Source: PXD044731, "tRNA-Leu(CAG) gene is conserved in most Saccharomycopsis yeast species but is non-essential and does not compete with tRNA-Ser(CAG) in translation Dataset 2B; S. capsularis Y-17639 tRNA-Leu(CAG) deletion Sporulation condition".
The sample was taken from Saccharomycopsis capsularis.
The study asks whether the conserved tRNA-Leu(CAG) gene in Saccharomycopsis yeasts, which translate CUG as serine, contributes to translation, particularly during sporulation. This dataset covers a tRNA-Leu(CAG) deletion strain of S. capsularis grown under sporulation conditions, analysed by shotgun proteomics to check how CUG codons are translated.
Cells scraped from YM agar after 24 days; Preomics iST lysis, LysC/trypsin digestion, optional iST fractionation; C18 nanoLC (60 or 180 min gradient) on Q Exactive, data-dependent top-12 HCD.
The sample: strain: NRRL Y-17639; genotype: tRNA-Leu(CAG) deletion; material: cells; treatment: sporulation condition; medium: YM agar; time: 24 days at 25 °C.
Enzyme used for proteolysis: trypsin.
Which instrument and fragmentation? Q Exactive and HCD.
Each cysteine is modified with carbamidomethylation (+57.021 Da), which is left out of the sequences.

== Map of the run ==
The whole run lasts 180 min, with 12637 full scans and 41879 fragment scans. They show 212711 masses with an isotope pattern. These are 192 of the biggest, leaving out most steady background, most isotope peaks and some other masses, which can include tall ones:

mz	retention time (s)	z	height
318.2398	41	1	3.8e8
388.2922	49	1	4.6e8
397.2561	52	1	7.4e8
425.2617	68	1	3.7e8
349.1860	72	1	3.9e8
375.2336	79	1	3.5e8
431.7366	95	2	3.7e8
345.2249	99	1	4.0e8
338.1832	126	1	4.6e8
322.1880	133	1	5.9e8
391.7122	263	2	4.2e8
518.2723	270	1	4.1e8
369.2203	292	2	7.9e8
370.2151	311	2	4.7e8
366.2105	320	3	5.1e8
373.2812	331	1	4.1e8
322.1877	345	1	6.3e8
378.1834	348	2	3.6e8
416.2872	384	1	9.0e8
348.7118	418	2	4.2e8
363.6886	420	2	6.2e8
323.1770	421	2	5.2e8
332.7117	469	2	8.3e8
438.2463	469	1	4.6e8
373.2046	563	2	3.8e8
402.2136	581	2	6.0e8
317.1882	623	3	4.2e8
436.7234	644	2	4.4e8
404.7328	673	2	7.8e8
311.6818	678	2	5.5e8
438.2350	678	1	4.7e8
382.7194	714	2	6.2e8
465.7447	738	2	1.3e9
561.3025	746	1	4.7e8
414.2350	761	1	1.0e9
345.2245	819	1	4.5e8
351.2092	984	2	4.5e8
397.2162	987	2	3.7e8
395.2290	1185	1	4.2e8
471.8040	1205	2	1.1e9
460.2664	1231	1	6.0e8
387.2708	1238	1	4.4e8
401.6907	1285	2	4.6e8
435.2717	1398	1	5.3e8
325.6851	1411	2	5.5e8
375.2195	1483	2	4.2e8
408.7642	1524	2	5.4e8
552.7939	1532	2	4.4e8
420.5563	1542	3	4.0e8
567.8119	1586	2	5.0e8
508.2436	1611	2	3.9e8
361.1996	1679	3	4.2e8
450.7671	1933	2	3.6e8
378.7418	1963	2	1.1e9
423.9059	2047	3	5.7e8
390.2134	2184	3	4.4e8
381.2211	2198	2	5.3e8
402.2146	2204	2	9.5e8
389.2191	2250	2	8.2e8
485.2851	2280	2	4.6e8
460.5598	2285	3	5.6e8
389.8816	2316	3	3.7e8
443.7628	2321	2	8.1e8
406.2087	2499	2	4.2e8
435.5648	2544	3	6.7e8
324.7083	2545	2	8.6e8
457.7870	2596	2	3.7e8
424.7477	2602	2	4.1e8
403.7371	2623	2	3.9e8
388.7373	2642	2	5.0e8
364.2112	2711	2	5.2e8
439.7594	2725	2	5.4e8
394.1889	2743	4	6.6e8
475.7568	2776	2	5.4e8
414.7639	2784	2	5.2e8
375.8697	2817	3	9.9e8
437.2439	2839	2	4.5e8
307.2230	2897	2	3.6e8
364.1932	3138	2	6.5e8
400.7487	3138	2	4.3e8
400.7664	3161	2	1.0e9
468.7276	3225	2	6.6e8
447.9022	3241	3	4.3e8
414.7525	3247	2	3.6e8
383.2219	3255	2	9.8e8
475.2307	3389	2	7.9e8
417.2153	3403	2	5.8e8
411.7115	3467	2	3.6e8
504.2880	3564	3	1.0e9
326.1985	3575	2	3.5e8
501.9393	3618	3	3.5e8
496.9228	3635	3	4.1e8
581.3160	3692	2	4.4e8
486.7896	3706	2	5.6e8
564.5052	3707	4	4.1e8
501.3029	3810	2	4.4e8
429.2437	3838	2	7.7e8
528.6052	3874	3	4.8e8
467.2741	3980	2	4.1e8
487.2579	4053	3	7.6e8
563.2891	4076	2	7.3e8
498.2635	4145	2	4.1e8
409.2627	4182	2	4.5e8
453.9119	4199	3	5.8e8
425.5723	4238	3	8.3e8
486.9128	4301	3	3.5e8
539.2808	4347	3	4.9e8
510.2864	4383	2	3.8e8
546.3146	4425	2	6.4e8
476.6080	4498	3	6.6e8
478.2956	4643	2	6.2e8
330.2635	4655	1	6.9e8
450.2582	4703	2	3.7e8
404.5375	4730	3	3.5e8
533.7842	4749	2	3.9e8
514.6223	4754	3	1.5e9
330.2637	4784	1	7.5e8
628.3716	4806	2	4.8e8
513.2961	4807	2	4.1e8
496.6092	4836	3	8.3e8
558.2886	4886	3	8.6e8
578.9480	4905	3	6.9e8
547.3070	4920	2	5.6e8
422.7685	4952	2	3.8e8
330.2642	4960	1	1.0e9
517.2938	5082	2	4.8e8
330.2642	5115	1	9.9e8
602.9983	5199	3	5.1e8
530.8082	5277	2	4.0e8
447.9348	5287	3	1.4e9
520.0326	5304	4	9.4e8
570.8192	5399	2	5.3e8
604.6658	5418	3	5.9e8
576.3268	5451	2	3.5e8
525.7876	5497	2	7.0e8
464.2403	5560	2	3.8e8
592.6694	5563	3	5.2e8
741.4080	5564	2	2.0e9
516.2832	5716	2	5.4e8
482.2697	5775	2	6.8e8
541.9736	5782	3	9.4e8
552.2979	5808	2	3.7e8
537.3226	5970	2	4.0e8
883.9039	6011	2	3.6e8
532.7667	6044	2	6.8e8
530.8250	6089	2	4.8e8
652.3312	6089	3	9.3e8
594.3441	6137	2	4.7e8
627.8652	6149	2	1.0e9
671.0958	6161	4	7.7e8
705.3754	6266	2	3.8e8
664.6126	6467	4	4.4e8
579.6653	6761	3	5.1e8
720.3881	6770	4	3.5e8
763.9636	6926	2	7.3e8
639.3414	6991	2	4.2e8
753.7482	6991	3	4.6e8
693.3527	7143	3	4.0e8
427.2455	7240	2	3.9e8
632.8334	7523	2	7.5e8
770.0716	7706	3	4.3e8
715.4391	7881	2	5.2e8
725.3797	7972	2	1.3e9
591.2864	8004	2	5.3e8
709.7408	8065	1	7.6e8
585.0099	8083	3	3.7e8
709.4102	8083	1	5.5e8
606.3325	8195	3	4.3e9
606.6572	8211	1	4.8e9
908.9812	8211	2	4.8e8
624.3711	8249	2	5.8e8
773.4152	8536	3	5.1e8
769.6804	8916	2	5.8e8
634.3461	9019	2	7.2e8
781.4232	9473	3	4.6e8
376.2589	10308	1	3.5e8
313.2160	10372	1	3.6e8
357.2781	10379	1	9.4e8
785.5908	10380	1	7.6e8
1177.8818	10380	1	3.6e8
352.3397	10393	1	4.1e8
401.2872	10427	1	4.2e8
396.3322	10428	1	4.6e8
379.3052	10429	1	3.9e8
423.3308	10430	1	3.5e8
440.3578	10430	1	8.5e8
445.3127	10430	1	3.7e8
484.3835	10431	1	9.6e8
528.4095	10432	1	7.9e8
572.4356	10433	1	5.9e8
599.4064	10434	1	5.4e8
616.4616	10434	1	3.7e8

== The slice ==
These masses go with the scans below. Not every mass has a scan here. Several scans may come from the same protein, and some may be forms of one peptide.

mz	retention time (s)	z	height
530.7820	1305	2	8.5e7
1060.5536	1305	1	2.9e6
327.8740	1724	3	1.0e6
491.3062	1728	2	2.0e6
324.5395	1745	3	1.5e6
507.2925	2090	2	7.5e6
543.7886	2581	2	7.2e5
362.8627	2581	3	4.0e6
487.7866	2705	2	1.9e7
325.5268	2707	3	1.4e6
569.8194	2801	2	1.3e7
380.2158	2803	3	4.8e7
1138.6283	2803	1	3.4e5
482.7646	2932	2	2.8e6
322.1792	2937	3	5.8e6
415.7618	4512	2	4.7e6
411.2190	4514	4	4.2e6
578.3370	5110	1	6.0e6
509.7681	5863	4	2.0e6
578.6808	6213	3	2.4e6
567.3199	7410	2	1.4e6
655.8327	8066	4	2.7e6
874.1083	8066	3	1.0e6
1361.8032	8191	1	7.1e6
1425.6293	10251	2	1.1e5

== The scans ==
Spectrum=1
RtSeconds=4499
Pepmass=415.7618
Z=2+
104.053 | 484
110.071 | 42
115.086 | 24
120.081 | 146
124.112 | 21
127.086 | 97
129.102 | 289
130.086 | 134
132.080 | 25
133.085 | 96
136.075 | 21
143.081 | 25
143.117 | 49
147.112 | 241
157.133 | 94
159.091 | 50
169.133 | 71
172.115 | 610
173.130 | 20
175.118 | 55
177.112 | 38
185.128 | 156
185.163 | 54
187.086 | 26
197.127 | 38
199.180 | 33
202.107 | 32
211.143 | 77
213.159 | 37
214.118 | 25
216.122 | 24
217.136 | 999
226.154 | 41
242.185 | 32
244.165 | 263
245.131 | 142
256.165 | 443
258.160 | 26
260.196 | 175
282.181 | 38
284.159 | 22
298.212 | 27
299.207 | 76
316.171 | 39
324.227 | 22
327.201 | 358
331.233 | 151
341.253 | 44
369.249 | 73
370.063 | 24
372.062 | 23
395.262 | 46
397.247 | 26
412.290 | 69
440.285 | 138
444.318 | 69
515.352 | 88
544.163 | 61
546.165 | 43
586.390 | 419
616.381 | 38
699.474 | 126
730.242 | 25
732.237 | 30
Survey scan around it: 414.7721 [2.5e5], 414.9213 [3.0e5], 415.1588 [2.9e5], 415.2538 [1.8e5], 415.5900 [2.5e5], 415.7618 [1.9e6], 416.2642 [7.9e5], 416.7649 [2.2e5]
Interpretation: MLAAIALK (0.99)
Protein: Importin-95 (DASC09_048390, A0AAV5QSR0, Saccharomycopsis crataegensis)
Explained peaks:
y1 147.112
y2 260.196
y3 331.233
y4 444.318
y5 515.352
y6 586.390
y7 699.474
b2 245.131
b3 316.171
y1-H2O 129.102
y1-NH3 130.086
y2-H2O 242.185
a2 217.136
AA-CO internal 115.086
AA internal 143.081
LA-CO internal 157.133
LA internal 185.128
LAA internal 256.165
IAL internal 298.212
AAIA internal 327.201
LAAI internal 369.249
imm M 104.053

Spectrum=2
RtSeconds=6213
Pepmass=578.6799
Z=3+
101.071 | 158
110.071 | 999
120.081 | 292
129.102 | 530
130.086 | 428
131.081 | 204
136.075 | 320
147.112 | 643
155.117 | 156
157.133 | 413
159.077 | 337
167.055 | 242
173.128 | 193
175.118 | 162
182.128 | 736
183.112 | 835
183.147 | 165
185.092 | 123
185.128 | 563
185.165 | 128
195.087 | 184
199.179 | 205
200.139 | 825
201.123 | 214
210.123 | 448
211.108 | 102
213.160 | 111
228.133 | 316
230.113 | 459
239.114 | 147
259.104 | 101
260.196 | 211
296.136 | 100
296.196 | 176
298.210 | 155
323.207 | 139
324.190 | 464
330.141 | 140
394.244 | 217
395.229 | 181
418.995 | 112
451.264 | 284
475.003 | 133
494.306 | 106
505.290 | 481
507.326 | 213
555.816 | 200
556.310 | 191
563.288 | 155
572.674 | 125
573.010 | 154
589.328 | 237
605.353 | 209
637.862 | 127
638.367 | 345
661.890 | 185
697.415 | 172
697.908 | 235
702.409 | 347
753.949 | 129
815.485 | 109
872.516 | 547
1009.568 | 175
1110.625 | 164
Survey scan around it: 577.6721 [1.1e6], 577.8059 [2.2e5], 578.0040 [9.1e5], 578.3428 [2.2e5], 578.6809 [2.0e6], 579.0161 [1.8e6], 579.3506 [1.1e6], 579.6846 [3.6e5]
Interpretation: QVIAIVTHGILSGNAIK (0.99)
Protein: ribose-phosphate diphosphokinase (DASC09_036400, A0AAV5QP30, Saccharomycopsis crataegensis)
Explained peaks:
y1 147.112
y2 260.196
y6 589.328
y7 702.409
y8 815.485
y9 872.516
y10 1009.568
y10++ 505.290
y11 1110.625
y11++ 555.816
y12++ 605.353
y13++ 661.890
y14++ 697.415
y15++ 753.949
b2 228.133
y1-H2O 129.102
y1-NH3 130.086
b2-H2O 210.123
b2-NH3 211.108
b3-H2O 323.207
b3-NH3 324.190
b4-H2O 394.244
b4-NH3 395.229
b5-H2O 507.326
b9-H2O++ 451.264
a1 101.071
a2 200.139
parent-H2O+++ 572.674
parent-NH3+++ 573.010
IA-CO internal 157.133
VT-CO internal 173.128
VT-H2O internal 183.112
IA internal 185.128
VI-CO internal 185.165
HG internal 195.087
VT internal 201.123
VI internal 213.160
TH internal 239.114
SGN internal 259.104
THG internal 296.136
IAI internal 298.210
SGNA internal 330.141
imm H 110.071

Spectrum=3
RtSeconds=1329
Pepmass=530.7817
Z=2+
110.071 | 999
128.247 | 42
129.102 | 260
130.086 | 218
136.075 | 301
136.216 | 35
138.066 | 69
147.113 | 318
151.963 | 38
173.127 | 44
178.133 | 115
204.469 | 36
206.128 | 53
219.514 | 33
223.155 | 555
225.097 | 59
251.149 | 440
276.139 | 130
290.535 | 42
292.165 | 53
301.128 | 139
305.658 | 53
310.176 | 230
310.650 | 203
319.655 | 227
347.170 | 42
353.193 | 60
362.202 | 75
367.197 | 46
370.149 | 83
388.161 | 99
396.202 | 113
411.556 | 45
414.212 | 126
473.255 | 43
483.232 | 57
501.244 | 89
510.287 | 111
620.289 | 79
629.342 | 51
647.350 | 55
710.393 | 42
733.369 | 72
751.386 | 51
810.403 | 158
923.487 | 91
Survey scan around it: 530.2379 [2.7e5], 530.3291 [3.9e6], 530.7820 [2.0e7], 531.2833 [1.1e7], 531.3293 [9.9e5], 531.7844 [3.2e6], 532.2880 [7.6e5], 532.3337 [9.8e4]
Interpretation: HLYHSLYK (0.99)
Protein: Ribosomal protein L19 (DASC09_034210, A0AAV5QN92, Saccharomycopsis crataegensis)
Explained peaks:
y1 147.113
y2 310.176
y4 510.287
y5 647.350
b2 251.149
b3 414.212
b4++ 276.139
b5++ 319.655
b6 751.386
y1-H2O 129.102
y1-NH3 130.086
y2-H2O 292.165
y5-H2O 629.342
b3-H2O 396.202
b5-H2O 620.289
b5-H2O++ 310.650
b6-H2O 733.369
a2 223.155
HS internal 225.097
YH internal 301.128
YHS-H2O internal 370.149
YHS internal 388.161
LYHS internal 501.244
imm H 110.071
imm Y 136.075

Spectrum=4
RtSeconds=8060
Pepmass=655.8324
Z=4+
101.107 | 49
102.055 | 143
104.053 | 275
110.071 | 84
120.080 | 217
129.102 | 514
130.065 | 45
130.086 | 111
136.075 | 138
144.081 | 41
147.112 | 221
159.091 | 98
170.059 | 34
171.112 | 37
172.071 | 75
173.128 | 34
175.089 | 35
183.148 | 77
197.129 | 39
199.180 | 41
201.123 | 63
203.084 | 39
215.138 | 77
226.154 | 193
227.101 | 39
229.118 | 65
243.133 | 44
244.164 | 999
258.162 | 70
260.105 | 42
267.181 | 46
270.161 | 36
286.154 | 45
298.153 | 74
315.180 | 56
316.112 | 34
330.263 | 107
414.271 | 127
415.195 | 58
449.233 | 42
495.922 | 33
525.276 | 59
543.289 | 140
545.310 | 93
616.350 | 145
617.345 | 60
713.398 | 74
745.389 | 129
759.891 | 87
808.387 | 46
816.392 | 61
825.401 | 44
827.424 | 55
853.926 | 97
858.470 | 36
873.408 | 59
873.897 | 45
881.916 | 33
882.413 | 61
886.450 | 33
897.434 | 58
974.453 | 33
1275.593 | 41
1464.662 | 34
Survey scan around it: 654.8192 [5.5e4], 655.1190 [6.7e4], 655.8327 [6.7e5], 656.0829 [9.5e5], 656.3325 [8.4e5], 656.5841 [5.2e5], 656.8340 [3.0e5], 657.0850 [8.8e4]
Interpretation: KWVEIGNSGM[+15.9949]FRPEM[+15.9949]LEGLGLPK (0.90)
Protein: phenylalanine--tRNA ligase (DASC09_021290, A0AAV5QJL4, Saccharomycopsis crataegensis)
Explained peaks:
y1 147.112
y2 244.164
y4 414.271
y15++ 853.926
y16++ 897.434
b2 315.180
b4 543.289
b6 713.398
b7 827.424
b13++ 759.891
b22+++ 825.401
y1-H2O 129.102
y1-NH3 130.086
y2-H2O 226.154
y18-NH3++ 974.453
b2-NH3 298.153
b4-H2O 525.276
b8-NH3++ 449.233
a1 101.107
IG internal 171.112
GN internal 172.071
VE-CO internal 201.123
EI-CO internal 215.138
PE internal 227.101
VE internal 229.118
EI internal 243.133
WV internal 286.154
WVE internal 415.195
imm E 102.055
imm M 104.053
imm F 120.080
imm W 159.091

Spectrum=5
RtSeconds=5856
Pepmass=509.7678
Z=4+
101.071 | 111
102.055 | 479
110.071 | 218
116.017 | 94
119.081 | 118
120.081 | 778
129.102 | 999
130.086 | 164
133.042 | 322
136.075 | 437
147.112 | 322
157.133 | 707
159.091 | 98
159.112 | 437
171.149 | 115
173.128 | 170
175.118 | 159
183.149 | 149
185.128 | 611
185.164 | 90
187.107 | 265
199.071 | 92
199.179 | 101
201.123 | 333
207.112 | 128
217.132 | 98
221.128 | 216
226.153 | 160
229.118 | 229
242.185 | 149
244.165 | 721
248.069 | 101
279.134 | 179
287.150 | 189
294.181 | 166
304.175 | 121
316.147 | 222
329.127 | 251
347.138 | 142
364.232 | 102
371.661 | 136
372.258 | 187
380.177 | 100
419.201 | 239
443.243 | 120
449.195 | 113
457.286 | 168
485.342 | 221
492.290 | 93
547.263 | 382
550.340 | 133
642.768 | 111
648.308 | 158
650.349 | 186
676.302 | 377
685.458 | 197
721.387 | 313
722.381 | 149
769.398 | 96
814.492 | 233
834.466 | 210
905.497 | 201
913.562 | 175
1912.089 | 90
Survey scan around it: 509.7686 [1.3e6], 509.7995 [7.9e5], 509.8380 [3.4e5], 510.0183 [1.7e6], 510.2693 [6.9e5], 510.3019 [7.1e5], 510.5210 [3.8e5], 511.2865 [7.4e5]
Interpretation: FRDQETCSVVESLLKPK (0.99)
Protein: DNA-directed RNA polymerase II subunit (DASC09_044710, A0AAV5QRH6, Saccharomycopsis crataegensis)
Explained peaks:
y1 147.112
y2 244.165
y3 372.258
y4 485.342
y6 685.458
y7 814.492
y8 913.562
y8++ 457.286
y10++ 550.340
b2 304.175
b3 419.201
b4 547.263
b5 676.302
y1-H2O 129.102
y1-NH3 130.086
y2-H2O 226.153
b2-NH3 287.150
a5 648.308
VES internal 316.147
CSV-H2O internal 329.127
CSV internal 347.138
imm Q 101.071
imm E 102.055
imm F 120.081
imm C(cam) 133.042

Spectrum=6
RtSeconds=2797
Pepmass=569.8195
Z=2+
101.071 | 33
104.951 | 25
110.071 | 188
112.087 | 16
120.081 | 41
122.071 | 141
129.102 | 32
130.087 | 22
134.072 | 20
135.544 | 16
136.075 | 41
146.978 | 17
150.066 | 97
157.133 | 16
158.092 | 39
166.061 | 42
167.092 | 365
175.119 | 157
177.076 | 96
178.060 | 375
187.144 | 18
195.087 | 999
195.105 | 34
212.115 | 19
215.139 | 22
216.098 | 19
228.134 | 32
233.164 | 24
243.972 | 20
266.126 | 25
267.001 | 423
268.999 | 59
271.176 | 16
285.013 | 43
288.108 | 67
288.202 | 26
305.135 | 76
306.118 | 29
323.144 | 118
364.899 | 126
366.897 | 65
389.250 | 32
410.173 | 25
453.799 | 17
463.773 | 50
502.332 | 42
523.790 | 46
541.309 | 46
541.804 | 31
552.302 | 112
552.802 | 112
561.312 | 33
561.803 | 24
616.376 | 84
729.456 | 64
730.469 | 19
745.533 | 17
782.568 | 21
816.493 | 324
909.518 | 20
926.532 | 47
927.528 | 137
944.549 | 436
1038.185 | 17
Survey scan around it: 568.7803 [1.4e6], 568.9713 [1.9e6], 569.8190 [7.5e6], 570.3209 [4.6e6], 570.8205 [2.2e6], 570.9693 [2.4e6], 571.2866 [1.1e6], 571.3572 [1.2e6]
Interpretation: GHQSLNLTLR (0.99)
Protein: Isocitrate dehydrogenase [NAD] subunit 2, mitochondrial (DASC09_009100, A0AAV5QGK1, Saccharomycopsis crataegensis)
Explained peaks:
y1 175.119
y2 288.202
y3 389.250
y4 502.332
y5 616.376
y6 729.456
y7 816.493
y8 944.549
y9++ 541.309
b2 195.087
b3 323.144
b4 410.173
y1-NH3 158.092
y2-NH3 271.176
y8-H2O 926.532
y8-NH3 927.528
y8-H2O++ 463.773
b2-H2O 177.076
b3-H2O 305.135
b3-NH3 306.118
a2 167.092
LT-CO internal 187.144
LT internal 215.139
QS internal 216.098
LN internal 228.134
HQ internal 266.126
imm Q 101.071
imm H 110.071
imm R-NH3 112.087

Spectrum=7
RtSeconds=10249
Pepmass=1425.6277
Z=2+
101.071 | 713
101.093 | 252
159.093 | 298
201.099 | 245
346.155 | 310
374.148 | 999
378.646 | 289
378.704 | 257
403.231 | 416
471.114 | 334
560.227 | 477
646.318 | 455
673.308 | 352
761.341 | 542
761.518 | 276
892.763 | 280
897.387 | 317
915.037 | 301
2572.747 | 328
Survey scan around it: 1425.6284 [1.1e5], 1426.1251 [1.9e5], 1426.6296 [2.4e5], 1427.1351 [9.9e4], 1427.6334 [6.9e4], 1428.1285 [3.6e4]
Interpretation: MNQWLEMEIGITGGEEDGVNNEAADK (0.60)
Protein: Fructose-bisphosphate aldolase (DASC09_045880, A0AAV5QQR6, Saccharomycopsis crataegensis), if the peptide is right
Explained peaks:
y7 761.341
b3 374.148
b4 560.227
b5 673.308
a3 346.155
imm Q 101.071
imm W 159.093

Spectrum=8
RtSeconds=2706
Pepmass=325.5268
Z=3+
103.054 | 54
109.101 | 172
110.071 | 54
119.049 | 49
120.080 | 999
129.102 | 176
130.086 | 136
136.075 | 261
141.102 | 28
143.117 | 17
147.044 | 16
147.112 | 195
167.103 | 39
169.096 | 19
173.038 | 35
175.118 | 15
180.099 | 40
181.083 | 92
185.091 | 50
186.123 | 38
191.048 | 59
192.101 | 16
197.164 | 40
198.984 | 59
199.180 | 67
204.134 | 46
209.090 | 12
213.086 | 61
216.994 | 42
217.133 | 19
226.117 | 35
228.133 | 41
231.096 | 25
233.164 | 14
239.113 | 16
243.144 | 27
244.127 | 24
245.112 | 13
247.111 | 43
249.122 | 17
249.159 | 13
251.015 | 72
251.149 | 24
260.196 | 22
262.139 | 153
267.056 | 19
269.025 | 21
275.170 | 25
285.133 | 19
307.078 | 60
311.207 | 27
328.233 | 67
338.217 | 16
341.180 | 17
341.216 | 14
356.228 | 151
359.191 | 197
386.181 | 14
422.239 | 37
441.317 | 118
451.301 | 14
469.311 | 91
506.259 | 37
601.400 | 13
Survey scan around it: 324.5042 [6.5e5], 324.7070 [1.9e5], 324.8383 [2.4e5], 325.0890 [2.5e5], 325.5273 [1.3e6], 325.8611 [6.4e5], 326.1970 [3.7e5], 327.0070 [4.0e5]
Interpretation: KGGLIFPDK (0.99)
Protein: type I protein arginine methyltransferase (DASC09_063750, A0AAV5QX32, Saccharomycopsis crataegensis)
Explained peaks:
y1 147.112
y2 262.139
y3 359.191
y3++ 180.099
y4 506.259
b2 186.123
b3 243.144
b4 356.228
b5 469.311
y1-H2O 129.102
y1-NH3 130.086
y2-H2O 244.127
y2-NH3 245.112
y3-H2O 341.180
b2-NH3 169.096
b3-NH3 226.117
b4-H2O 338.217
b5-H2O 451.301
a4 328.233
a5 441.317
PD-CO internal 185.091
PD internal 213.086
GGL internal 228.133
GGLI internal 341.216
imm F 120.080

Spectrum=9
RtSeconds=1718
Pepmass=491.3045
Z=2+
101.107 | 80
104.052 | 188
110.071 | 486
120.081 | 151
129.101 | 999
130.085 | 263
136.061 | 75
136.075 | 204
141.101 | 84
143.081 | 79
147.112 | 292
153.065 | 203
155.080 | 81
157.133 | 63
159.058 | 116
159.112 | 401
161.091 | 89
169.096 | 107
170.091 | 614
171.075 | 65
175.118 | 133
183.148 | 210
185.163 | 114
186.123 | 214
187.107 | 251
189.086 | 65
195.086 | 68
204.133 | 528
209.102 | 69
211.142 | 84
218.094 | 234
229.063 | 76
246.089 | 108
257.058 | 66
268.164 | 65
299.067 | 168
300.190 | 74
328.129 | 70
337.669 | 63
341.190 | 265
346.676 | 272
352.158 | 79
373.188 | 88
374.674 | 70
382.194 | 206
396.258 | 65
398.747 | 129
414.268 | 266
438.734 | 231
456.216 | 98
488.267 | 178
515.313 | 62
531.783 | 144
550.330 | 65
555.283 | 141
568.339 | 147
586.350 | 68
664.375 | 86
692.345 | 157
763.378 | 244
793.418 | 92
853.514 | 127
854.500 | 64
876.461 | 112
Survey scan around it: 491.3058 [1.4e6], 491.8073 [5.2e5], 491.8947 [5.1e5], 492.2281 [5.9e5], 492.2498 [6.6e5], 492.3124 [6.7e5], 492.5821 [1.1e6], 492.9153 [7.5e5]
Interpretation: KGPLATPIGK (0.99)
Protein: Isocitrate dehydrogenase [NAD] subunit 2, mitochondrial (DASC09_009100, A0AAV5QGK1, Saccharomycopsis crataegensis)
Explained peaks:
y1 147.112
y2 204.133
y4 414.268
y5 515.313
y6 586.350
y8++ 398.747
y9 853.514
b2 186.123
b4 396.258
b6 568.339
y1-H2O 129.101
y1-NH3 130.085
y2-NH3 187.107
y3-NH3 300.190
b2-NH3 169.096
b6-H2O 550.330
a1 101.107
GPL internal 268.164

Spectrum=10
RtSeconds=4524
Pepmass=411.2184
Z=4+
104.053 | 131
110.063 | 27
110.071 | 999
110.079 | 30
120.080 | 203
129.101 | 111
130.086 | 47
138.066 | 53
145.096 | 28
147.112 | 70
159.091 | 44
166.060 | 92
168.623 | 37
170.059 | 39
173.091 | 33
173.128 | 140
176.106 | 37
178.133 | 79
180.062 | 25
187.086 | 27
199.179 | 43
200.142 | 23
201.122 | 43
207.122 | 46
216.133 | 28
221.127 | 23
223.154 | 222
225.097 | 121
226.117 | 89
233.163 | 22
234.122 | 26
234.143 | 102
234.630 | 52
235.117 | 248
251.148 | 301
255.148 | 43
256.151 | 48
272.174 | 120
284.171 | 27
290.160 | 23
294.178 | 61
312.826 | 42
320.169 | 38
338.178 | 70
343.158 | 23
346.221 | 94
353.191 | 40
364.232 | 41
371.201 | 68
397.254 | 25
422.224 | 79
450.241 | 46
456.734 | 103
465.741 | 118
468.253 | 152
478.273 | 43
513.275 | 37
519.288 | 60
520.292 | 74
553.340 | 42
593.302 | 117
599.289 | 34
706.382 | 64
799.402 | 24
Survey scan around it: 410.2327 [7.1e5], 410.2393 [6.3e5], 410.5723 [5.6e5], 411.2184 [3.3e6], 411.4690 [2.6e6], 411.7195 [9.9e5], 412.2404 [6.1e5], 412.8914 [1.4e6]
Interpretation: HLINDLHALM[+15.9949]PHSK (0.98)
Protein: Ribosome biogenesis protein (DASC09_023790, A0AAV5QKU2, Saccharomycopsis crataegensis)
Explained peaks:
y1 147.112
y2 234.143
y3 371.201
y4 468.253
y4++ 234.630
y7 799.402
y8+++ 312.826
b2 251.148
b3 364.232
b4 478.273
b5 593.302
b6 706.382
b7++ 422.224
y1-H2O 129.101
y1-NH3 130.086
y2-H2O 216.133
y3-H2O 353.191
y4-H2O 450.241
y4-NH3++ 226.117
b3-H2O 346.221
a2 223.154
PH-CO internal 207.122
HS internal 225.097
PH internal 235.117
IND internal 343.158
imm M 104.053
imm H 110.071

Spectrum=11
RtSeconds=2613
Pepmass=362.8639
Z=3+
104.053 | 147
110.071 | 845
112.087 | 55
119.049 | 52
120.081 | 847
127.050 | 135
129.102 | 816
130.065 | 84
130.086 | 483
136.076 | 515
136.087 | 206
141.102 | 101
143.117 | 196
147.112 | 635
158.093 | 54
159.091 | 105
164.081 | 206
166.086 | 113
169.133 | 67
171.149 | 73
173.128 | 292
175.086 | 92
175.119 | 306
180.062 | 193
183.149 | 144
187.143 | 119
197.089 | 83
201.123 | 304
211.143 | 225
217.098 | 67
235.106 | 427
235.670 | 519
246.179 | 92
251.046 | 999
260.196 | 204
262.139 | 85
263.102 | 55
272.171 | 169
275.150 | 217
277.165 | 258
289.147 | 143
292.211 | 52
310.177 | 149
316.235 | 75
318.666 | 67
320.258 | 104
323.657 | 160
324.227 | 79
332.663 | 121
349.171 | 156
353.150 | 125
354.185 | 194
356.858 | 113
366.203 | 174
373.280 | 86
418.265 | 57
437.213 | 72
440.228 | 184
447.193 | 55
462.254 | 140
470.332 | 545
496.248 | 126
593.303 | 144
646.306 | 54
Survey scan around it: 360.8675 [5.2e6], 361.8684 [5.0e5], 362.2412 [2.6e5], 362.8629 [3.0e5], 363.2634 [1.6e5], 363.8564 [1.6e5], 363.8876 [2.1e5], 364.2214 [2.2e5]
Against scan 3, this peptide measures about 26.02 Da heavier. The peaks in common include that scan's y1 and y2. Moved by the same mass, divided by the ion's charge: that scan's b2 to 277.165, b3 to 440.228, b4++ to 289.147, b5++ to 332.663.
Interpretation: [+26.0157]-HLYHSLYK (0.75)
Protein: Ribosomal protein L19 (DASC09_034210, A0AAV5QN92, Saccharomycopsis crataegensis), if the peptide is right
Explained peaks:
y1 147.112
y2 310.177
y7++ 462.254
b1 164.081
b2 277.165
b3 440.228
b4++ 289.147
b5++ 332.663
y1-H2O 129.102
y1-NH3 130.086
b5-H2O 646.306
b5-H2O++ 323.657
a1 136.087
parent-H2O+++ 356.858
imm H 110.071
imm Y 136.076

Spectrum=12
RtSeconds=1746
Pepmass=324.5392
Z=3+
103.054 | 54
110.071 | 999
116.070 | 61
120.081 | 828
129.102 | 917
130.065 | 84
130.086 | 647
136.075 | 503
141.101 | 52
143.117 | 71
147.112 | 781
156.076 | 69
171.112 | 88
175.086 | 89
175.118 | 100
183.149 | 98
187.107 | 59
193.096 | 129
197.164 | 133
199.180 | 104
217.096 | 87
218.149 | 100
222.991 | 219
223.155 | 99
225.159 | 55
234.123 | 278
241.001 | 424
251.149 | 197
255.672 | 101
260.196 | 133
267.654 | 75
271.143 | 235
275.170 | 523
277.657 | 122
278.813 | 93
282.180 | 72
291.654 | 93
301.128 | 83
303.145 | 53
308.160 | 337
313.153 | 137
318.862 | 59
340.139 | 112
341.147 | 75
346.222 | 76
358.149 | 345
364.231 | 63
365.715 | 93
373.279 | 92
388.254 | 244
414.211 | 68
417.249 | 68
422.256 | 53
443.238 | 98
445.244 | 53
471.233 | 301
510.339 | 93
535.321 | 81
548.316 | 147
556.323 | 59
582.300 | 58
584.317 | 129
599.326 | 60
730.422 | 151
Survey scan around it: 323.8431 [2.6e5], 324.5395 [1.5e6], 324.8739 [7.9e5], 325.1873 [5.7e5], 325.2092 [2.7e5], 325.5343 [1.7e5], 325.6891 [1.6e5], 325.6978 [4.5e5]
Interpretation: KLGYHLIK (0.99)
Protein: Glucosamine 6-phosphate N-acetyltransferase (DASC09_056510, A0AAV5QUT3, Saccharomycopsis crataegensis)
Explained peaks:
y1 147.112
y2 260.196
y3 373.279
y4 510.339
y4++ 255.672
y6 730.422
y6++ 365.715
y7++ 422.256
b5 599.326
y1-H2O 129.102
y1-NH3 130.086
b2-NH3 225.159
b3-NH3 282.180
b3-H2O++ 141.101
b4-NH3 445.244
b5-NH3 582.300
b5-NH3++ 291.654
parent-NH3+++ 318.862
GYH internal 358.149
HLI internal 364.231
YHL internal 414.211
LGYH internal 471.233
imm H 110.071
imm Y 136.075

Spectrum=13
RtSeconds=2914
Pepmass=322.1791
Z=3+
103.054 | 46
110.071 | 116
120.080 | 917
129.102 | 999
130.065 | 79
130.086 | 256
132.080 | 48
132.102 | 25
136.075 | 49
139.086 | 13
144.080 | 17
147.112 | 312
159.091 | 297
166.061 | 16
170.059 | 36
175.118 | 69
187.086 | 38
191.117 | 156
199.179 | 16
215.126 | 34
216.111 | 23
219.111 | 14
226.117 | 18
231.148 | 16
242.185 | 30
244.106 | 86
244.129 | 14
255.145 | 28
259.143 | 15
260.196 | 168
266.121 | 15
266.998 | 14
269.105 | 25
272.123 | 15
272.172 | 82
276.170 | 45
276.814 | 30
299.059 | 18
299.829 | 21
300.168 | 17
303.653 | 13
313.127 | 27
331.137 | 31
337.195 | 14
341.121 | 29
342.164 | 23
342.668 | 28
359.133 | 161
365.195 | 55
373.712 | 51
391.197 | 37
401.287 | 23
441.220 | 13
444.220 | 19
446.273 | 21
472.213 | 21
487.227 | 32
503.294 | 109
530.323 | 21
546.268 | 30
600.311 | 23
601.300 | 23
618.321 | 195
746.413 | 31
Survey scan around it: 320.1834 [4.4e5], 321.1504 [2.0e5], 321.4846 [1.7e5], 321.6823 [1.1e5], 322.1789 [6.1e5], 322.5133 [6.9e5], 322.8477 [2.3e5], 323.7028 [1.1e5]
Interpretation: AFKN[+0.9840]GWIK (0.99)
Protein: phenylalanine--tRNA ligase (DASC09_021290, A0AAV5QJL4, Saccharomycopsis crataegensis)
Explained peaks:
y1 147.112
y2 260.196
y3 446.273
y4 503.294
y5 618.321
y6 746.413
y6++ 373.712
b2 219.111
y1-H2O 129.102
y1-NH3 130.086
y2-H2O 242.185
y3-NH3++ 215.126
y5-NH3 601.300
y6-NH3++ 365.195
b4-H2O 444.220
a2 191.117
GW-CO internal 216.111
GW internal 244.106
KN[+0.9840] internal 244.129
WI-CO internal 272.172
FK internal 276.170
WI internal 300.168
N[+0.9840]GW internal 359.133
FKN[+0.9840] internal 391.197
N[+0.9840]GWI internal 472.213
KN[+0.9840]GW internal 487.227
imm F 120.080
imm W 159.091

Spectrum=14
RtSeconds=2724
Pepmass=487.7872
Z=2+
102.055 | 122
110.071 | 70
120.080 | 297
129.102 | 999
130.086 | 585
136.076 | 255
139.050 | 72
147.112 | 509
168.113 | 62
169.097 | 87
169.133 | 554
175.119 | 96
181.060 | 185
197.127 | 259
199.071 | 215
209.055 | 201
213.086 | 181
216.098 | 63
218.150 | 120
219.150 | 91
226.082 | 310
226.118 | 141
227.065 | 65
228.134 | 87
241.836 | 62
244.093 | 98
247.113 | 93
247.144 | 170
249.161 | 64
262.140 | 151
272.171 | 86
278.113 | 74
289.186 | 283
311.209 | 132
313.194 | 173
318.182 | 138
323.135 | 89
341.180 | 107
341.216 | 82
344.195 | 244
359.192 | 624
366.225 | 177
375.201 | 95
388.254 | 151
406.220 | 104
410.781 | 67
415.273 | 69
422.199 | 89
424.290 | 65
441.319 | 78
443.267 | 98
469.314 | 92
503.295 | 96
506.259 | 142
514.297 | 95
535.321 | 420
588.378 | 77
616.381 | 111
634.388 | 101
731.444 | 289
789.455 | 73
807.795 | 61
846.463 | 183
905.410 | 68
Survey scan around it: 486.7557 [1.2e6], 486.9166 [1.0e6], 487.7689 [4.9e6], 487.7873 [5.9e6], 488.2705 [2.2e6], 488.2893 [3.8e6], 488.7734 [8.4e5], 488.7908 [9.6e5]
The same neutral mass as scan 8, at another charge and at about the same time. The peaks in common include that scan's b5, y1, y2, y3 and y4.
Interpretation: KGGLIFPDK (0.99)
Protein: type I protein arginine methyltransferase (DASC09_063750, A0AAV5QX32, Saccharomycopsis crataegensis)
Explained peaks:
y1 147.112
y2 262.140
y3 359.192
y4 506.259
y7 789.455
y8 846.463
b5 469.314
b6 616.381
y1-H2O 129.102
y1-NH3 130.086
y3-H2O 341.180
b2-H2O 168.113
b2-NH3 169.097
b3-NH3 226.118
b8-NH3++ 406.220
a5 441.319
GGL internal 228.134
GGLI internal 341.216
imm F 120.080

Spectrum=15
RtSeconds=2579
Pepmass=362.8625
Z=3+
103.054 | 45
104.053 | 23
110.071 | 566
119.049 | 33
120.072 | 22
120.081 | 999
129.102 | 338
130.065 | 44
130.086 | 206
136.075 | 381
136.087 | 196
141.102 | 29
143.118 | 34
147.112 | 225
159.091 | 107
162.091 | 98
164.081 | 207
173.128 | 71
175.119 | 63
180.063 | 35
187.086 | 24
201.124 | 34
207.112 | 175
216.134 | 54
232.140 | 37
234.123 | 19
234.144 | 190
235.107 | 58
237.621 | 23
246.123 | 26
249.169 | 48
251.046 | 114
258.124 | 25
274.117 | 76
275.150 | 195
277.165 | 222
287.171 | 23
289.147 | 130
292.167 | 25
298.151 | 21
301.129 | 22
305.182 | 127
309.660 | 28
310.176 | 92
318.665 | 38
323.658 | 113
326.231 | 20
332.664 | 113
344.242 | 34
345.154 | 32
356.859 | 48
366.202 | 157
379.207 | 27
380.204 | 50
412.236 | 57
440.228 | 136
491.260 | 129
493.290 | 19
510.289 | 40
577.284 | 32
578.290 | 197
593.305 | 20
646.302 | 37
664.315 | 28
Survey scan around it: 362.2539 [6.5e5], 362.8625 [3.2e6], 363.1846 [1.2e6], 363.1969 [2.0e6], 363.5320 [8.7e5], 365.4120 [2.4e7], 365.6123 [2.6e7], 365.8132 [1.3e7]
Against scan 3, this peptide measures about 26.02 Da heavier. Recurring here: that scan's y1, y2 and y4. Moved by the same mass, divided by the ion's charge: scan 3's b2 to 277.165, b3 to 440.228, b4++ to 289.147, b5++ to 332.664.
Interpretation: [+26.0157]-HLYHSLYK (0.85)
Protein: Ribosomal protein L19 (DASC09_034210, A0AAV5QN92, Saccharomycopsis crataegensis)
Explained peaks:
y1 147.112
y2 310.176
y4 510.289
b1 164.081
b2 277.165
b3 440.228
b4 577.284
b4++ 289.147
b5 664.315
b5++ 332.664
y1-H2O 129.102
y1-NH3 130.086
y2-H2O 292.167
b5-H2O 646.302
b5-H2O++ 323.658
b6-H2O++ 380.204
a1 136.087
a2 249.169
a3 412.236
parent-H2O+++ 356.859
SL-CO internal 173.128
SL internal 201.124
YH internal 301.129
imm H 110.071
imm Y 136.075

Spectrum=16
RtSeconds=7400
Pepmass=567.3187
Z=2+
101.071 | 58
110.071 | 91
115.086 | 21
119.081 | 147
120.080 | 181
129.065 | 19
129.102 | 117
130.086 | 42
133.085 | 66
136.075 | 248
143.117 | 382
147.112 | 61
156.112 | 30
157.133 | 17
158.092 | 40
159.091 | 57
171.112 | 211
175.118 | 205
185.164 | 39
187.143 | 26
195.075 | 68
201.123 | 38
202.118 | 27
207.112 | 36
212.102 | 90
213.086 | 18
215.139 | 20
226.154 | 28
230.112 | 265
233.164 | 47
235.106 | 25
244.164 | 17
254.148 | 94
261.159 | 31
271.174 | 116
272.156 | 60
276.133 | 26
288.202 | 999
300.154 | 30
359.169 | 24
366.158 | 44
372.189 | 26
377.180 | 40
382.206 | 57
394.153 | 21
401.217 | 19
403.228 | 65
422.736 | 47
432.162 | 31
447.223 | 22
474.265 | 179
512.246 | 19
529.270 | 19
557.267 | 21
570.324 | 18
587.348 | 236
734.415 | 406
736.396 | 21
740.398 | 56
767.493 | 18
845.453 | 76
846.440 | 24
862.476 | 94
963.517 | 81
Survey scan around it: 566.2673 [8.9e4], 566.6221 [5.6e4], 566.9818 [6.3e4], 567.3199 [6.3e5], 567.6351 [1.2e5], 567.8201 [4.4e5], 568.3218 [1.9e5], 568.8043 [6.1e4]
Interpretation: GLTQFIADLR (0.99)
Protein: AP-2 complex subunit alpha (DASC09_046510, A0AAV5QS11, Saccharomycopsis crataegensis)
Explained peaks:
y1 175.118
y2 288.202
y3 403.228
y4 474.265
y5 587.348
y6 734.415
y7 862.476
y8 963.517
b2 171.112
b3 272.156
y1-NH3 158.092
y2-NH3 271.174
y5-NH3 570.324
y7-NH3 845.453
y7-H2O++ 422.736
b3-H2O 254.148
b4-H2O 382.206
b5-H2O 529.270
a2 143.117
a3 244.164
LT-CO internal 187.143
TQ-CO internal 202.118
TQ-H2O internal 212.102
LT internal 215.139
TQ internal 230.112
FI-CO internal 233.164
FI internal 261.159
QF internal 276.133
IAD internal 300.154
TQF-H2O internal 359.169
TQF internal 377.180
FIAD internal 447.223
imm Q 101.071
imm F 120.080

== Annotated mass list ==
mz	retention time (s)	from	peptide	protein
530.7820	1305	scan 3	HLYHSLYK	Ribosomal protein L19 (A0AAV5QN92)
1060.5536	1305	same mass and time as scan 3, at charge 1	HLYHSLYK	Ribosomal protein L19 (A0AAV5QN92)
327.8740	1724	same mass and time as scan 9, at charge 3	KGPLATPIGK	Isocitrate dehydrogenase [NAD] subunit 2, mitochondrial (A0AAV5QGK1)
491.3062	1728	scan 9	KGPLATPIGK	Isocitrate dehydrogenase [NAD] subunit 2, mitochondrial (A0AAV5QGK1)
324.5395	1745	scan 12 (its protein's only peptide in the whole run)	KLGYHLIK	Glucosamine 6-phosphate N-acetyltransferase (A0AAV5QUT3) (rests on one peptide)
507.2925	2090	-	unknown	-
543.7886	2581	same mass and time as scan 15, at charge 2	[+26.0157]-HLYHSLYK	Ribosomal protein L19 (A0AAV5QN92)
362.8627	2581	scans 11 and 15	[+26.0157]-HLYHSLYK	Ribosomal protein L19 (A0AAV5QN92)
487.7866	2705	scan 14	KGGLIFPDK	type I protein arginine methyltransferase (A0AAV5QX32)
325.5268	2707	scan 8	KGGLIFPDK	type I protein arginine methyltransferase (A0AAV5QX32)
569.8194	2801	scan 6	GHQSLNLTLR	Isocitrate dehydrogenase [NAD] subunit 2, mitochondrial (A0AAV5QGK1)
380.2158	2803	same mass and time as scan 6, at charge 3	GHQSLNLTLR	Isocitrate dehydrogenase [NAD] subunit 2, mitochondrial (A0AAV5QGK1)
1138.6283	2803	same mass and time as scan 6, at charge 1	GHQSLNLTLR	Isocitrate dehydrogenase [NAD] subunit 2, mitochondrial (A0AAV5QGK1)
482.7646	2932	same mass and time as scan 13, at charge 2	AFKN[+0.9840]GWIK	phenylalanine--tRNA ligase (A0AAV5QJL4)
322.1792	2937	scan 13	AFKN[+0.9840]GWIK	phenylalanine--tRNA ligase (A0AAV5QJL4)
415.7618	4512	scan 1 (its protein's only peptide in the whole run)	MLAAIALK	Importin-95 (A0AAV5QSR0) (rests on one peptide)
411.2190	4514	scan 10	HLINDLHALM[+15.9949]PHSK	Ribosome biogenesis protein (A0AAV5QKU2)
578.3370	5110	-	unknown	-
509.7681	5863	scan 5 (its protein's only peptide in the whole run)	FRDQETCSVVESLLKPK	DNA-directed RNA polymerase II subunit (A0AAV5QRH6) (rests on one peptide)
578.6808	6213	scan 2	QVIAIVTHGILSGNAIK	ribose-phosphate diphosphokinase (A0AAV5QP30)
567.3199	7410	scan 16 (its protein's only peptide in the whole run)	GLTQFIADLR	AP-2 complex subunit alpha (A0AAV5QS11) (rests on one peptide)
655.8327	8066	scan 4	KWVEIGNSGM[+15.9949]FRPEM[+15.9949]LEGLGLPK	phenylalanine--tRNA ligase (A0AAV5QJL4)
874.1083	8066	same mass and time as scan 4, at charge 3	KWVEIGNSGM[+15.9949]FRPEM[+15.9949]LEGLGLPK	phenylalanine--tRNA ligase (A0AAV5QJL4)
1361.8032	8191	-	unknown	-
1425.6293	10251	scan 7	MNQWLEMEIGITGGEEDGVNNEAADK (uncertain)	Fructose-bisphosphate aldolase (A0AAV5QQR6), if the peptide is right

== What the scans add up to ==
- Scans 4 and 13: 2 peptides of phenylalanine--tRNA ligase (DASC09_021290, A0AAV5QJL4, Saccharomycopsis crataegensis). These scans cover residues 106-113 and 425-447 of its 497 residues.
- Scans 6 and 9: 2 peptides of Isocitrate dehydrogenase [NAD] subunit 2, mitochondrial (DASC09_009100, A0AAV5QGK1, Saccharomycopsis crataegensis). These scans cover residues 98-117 of its 366 residues.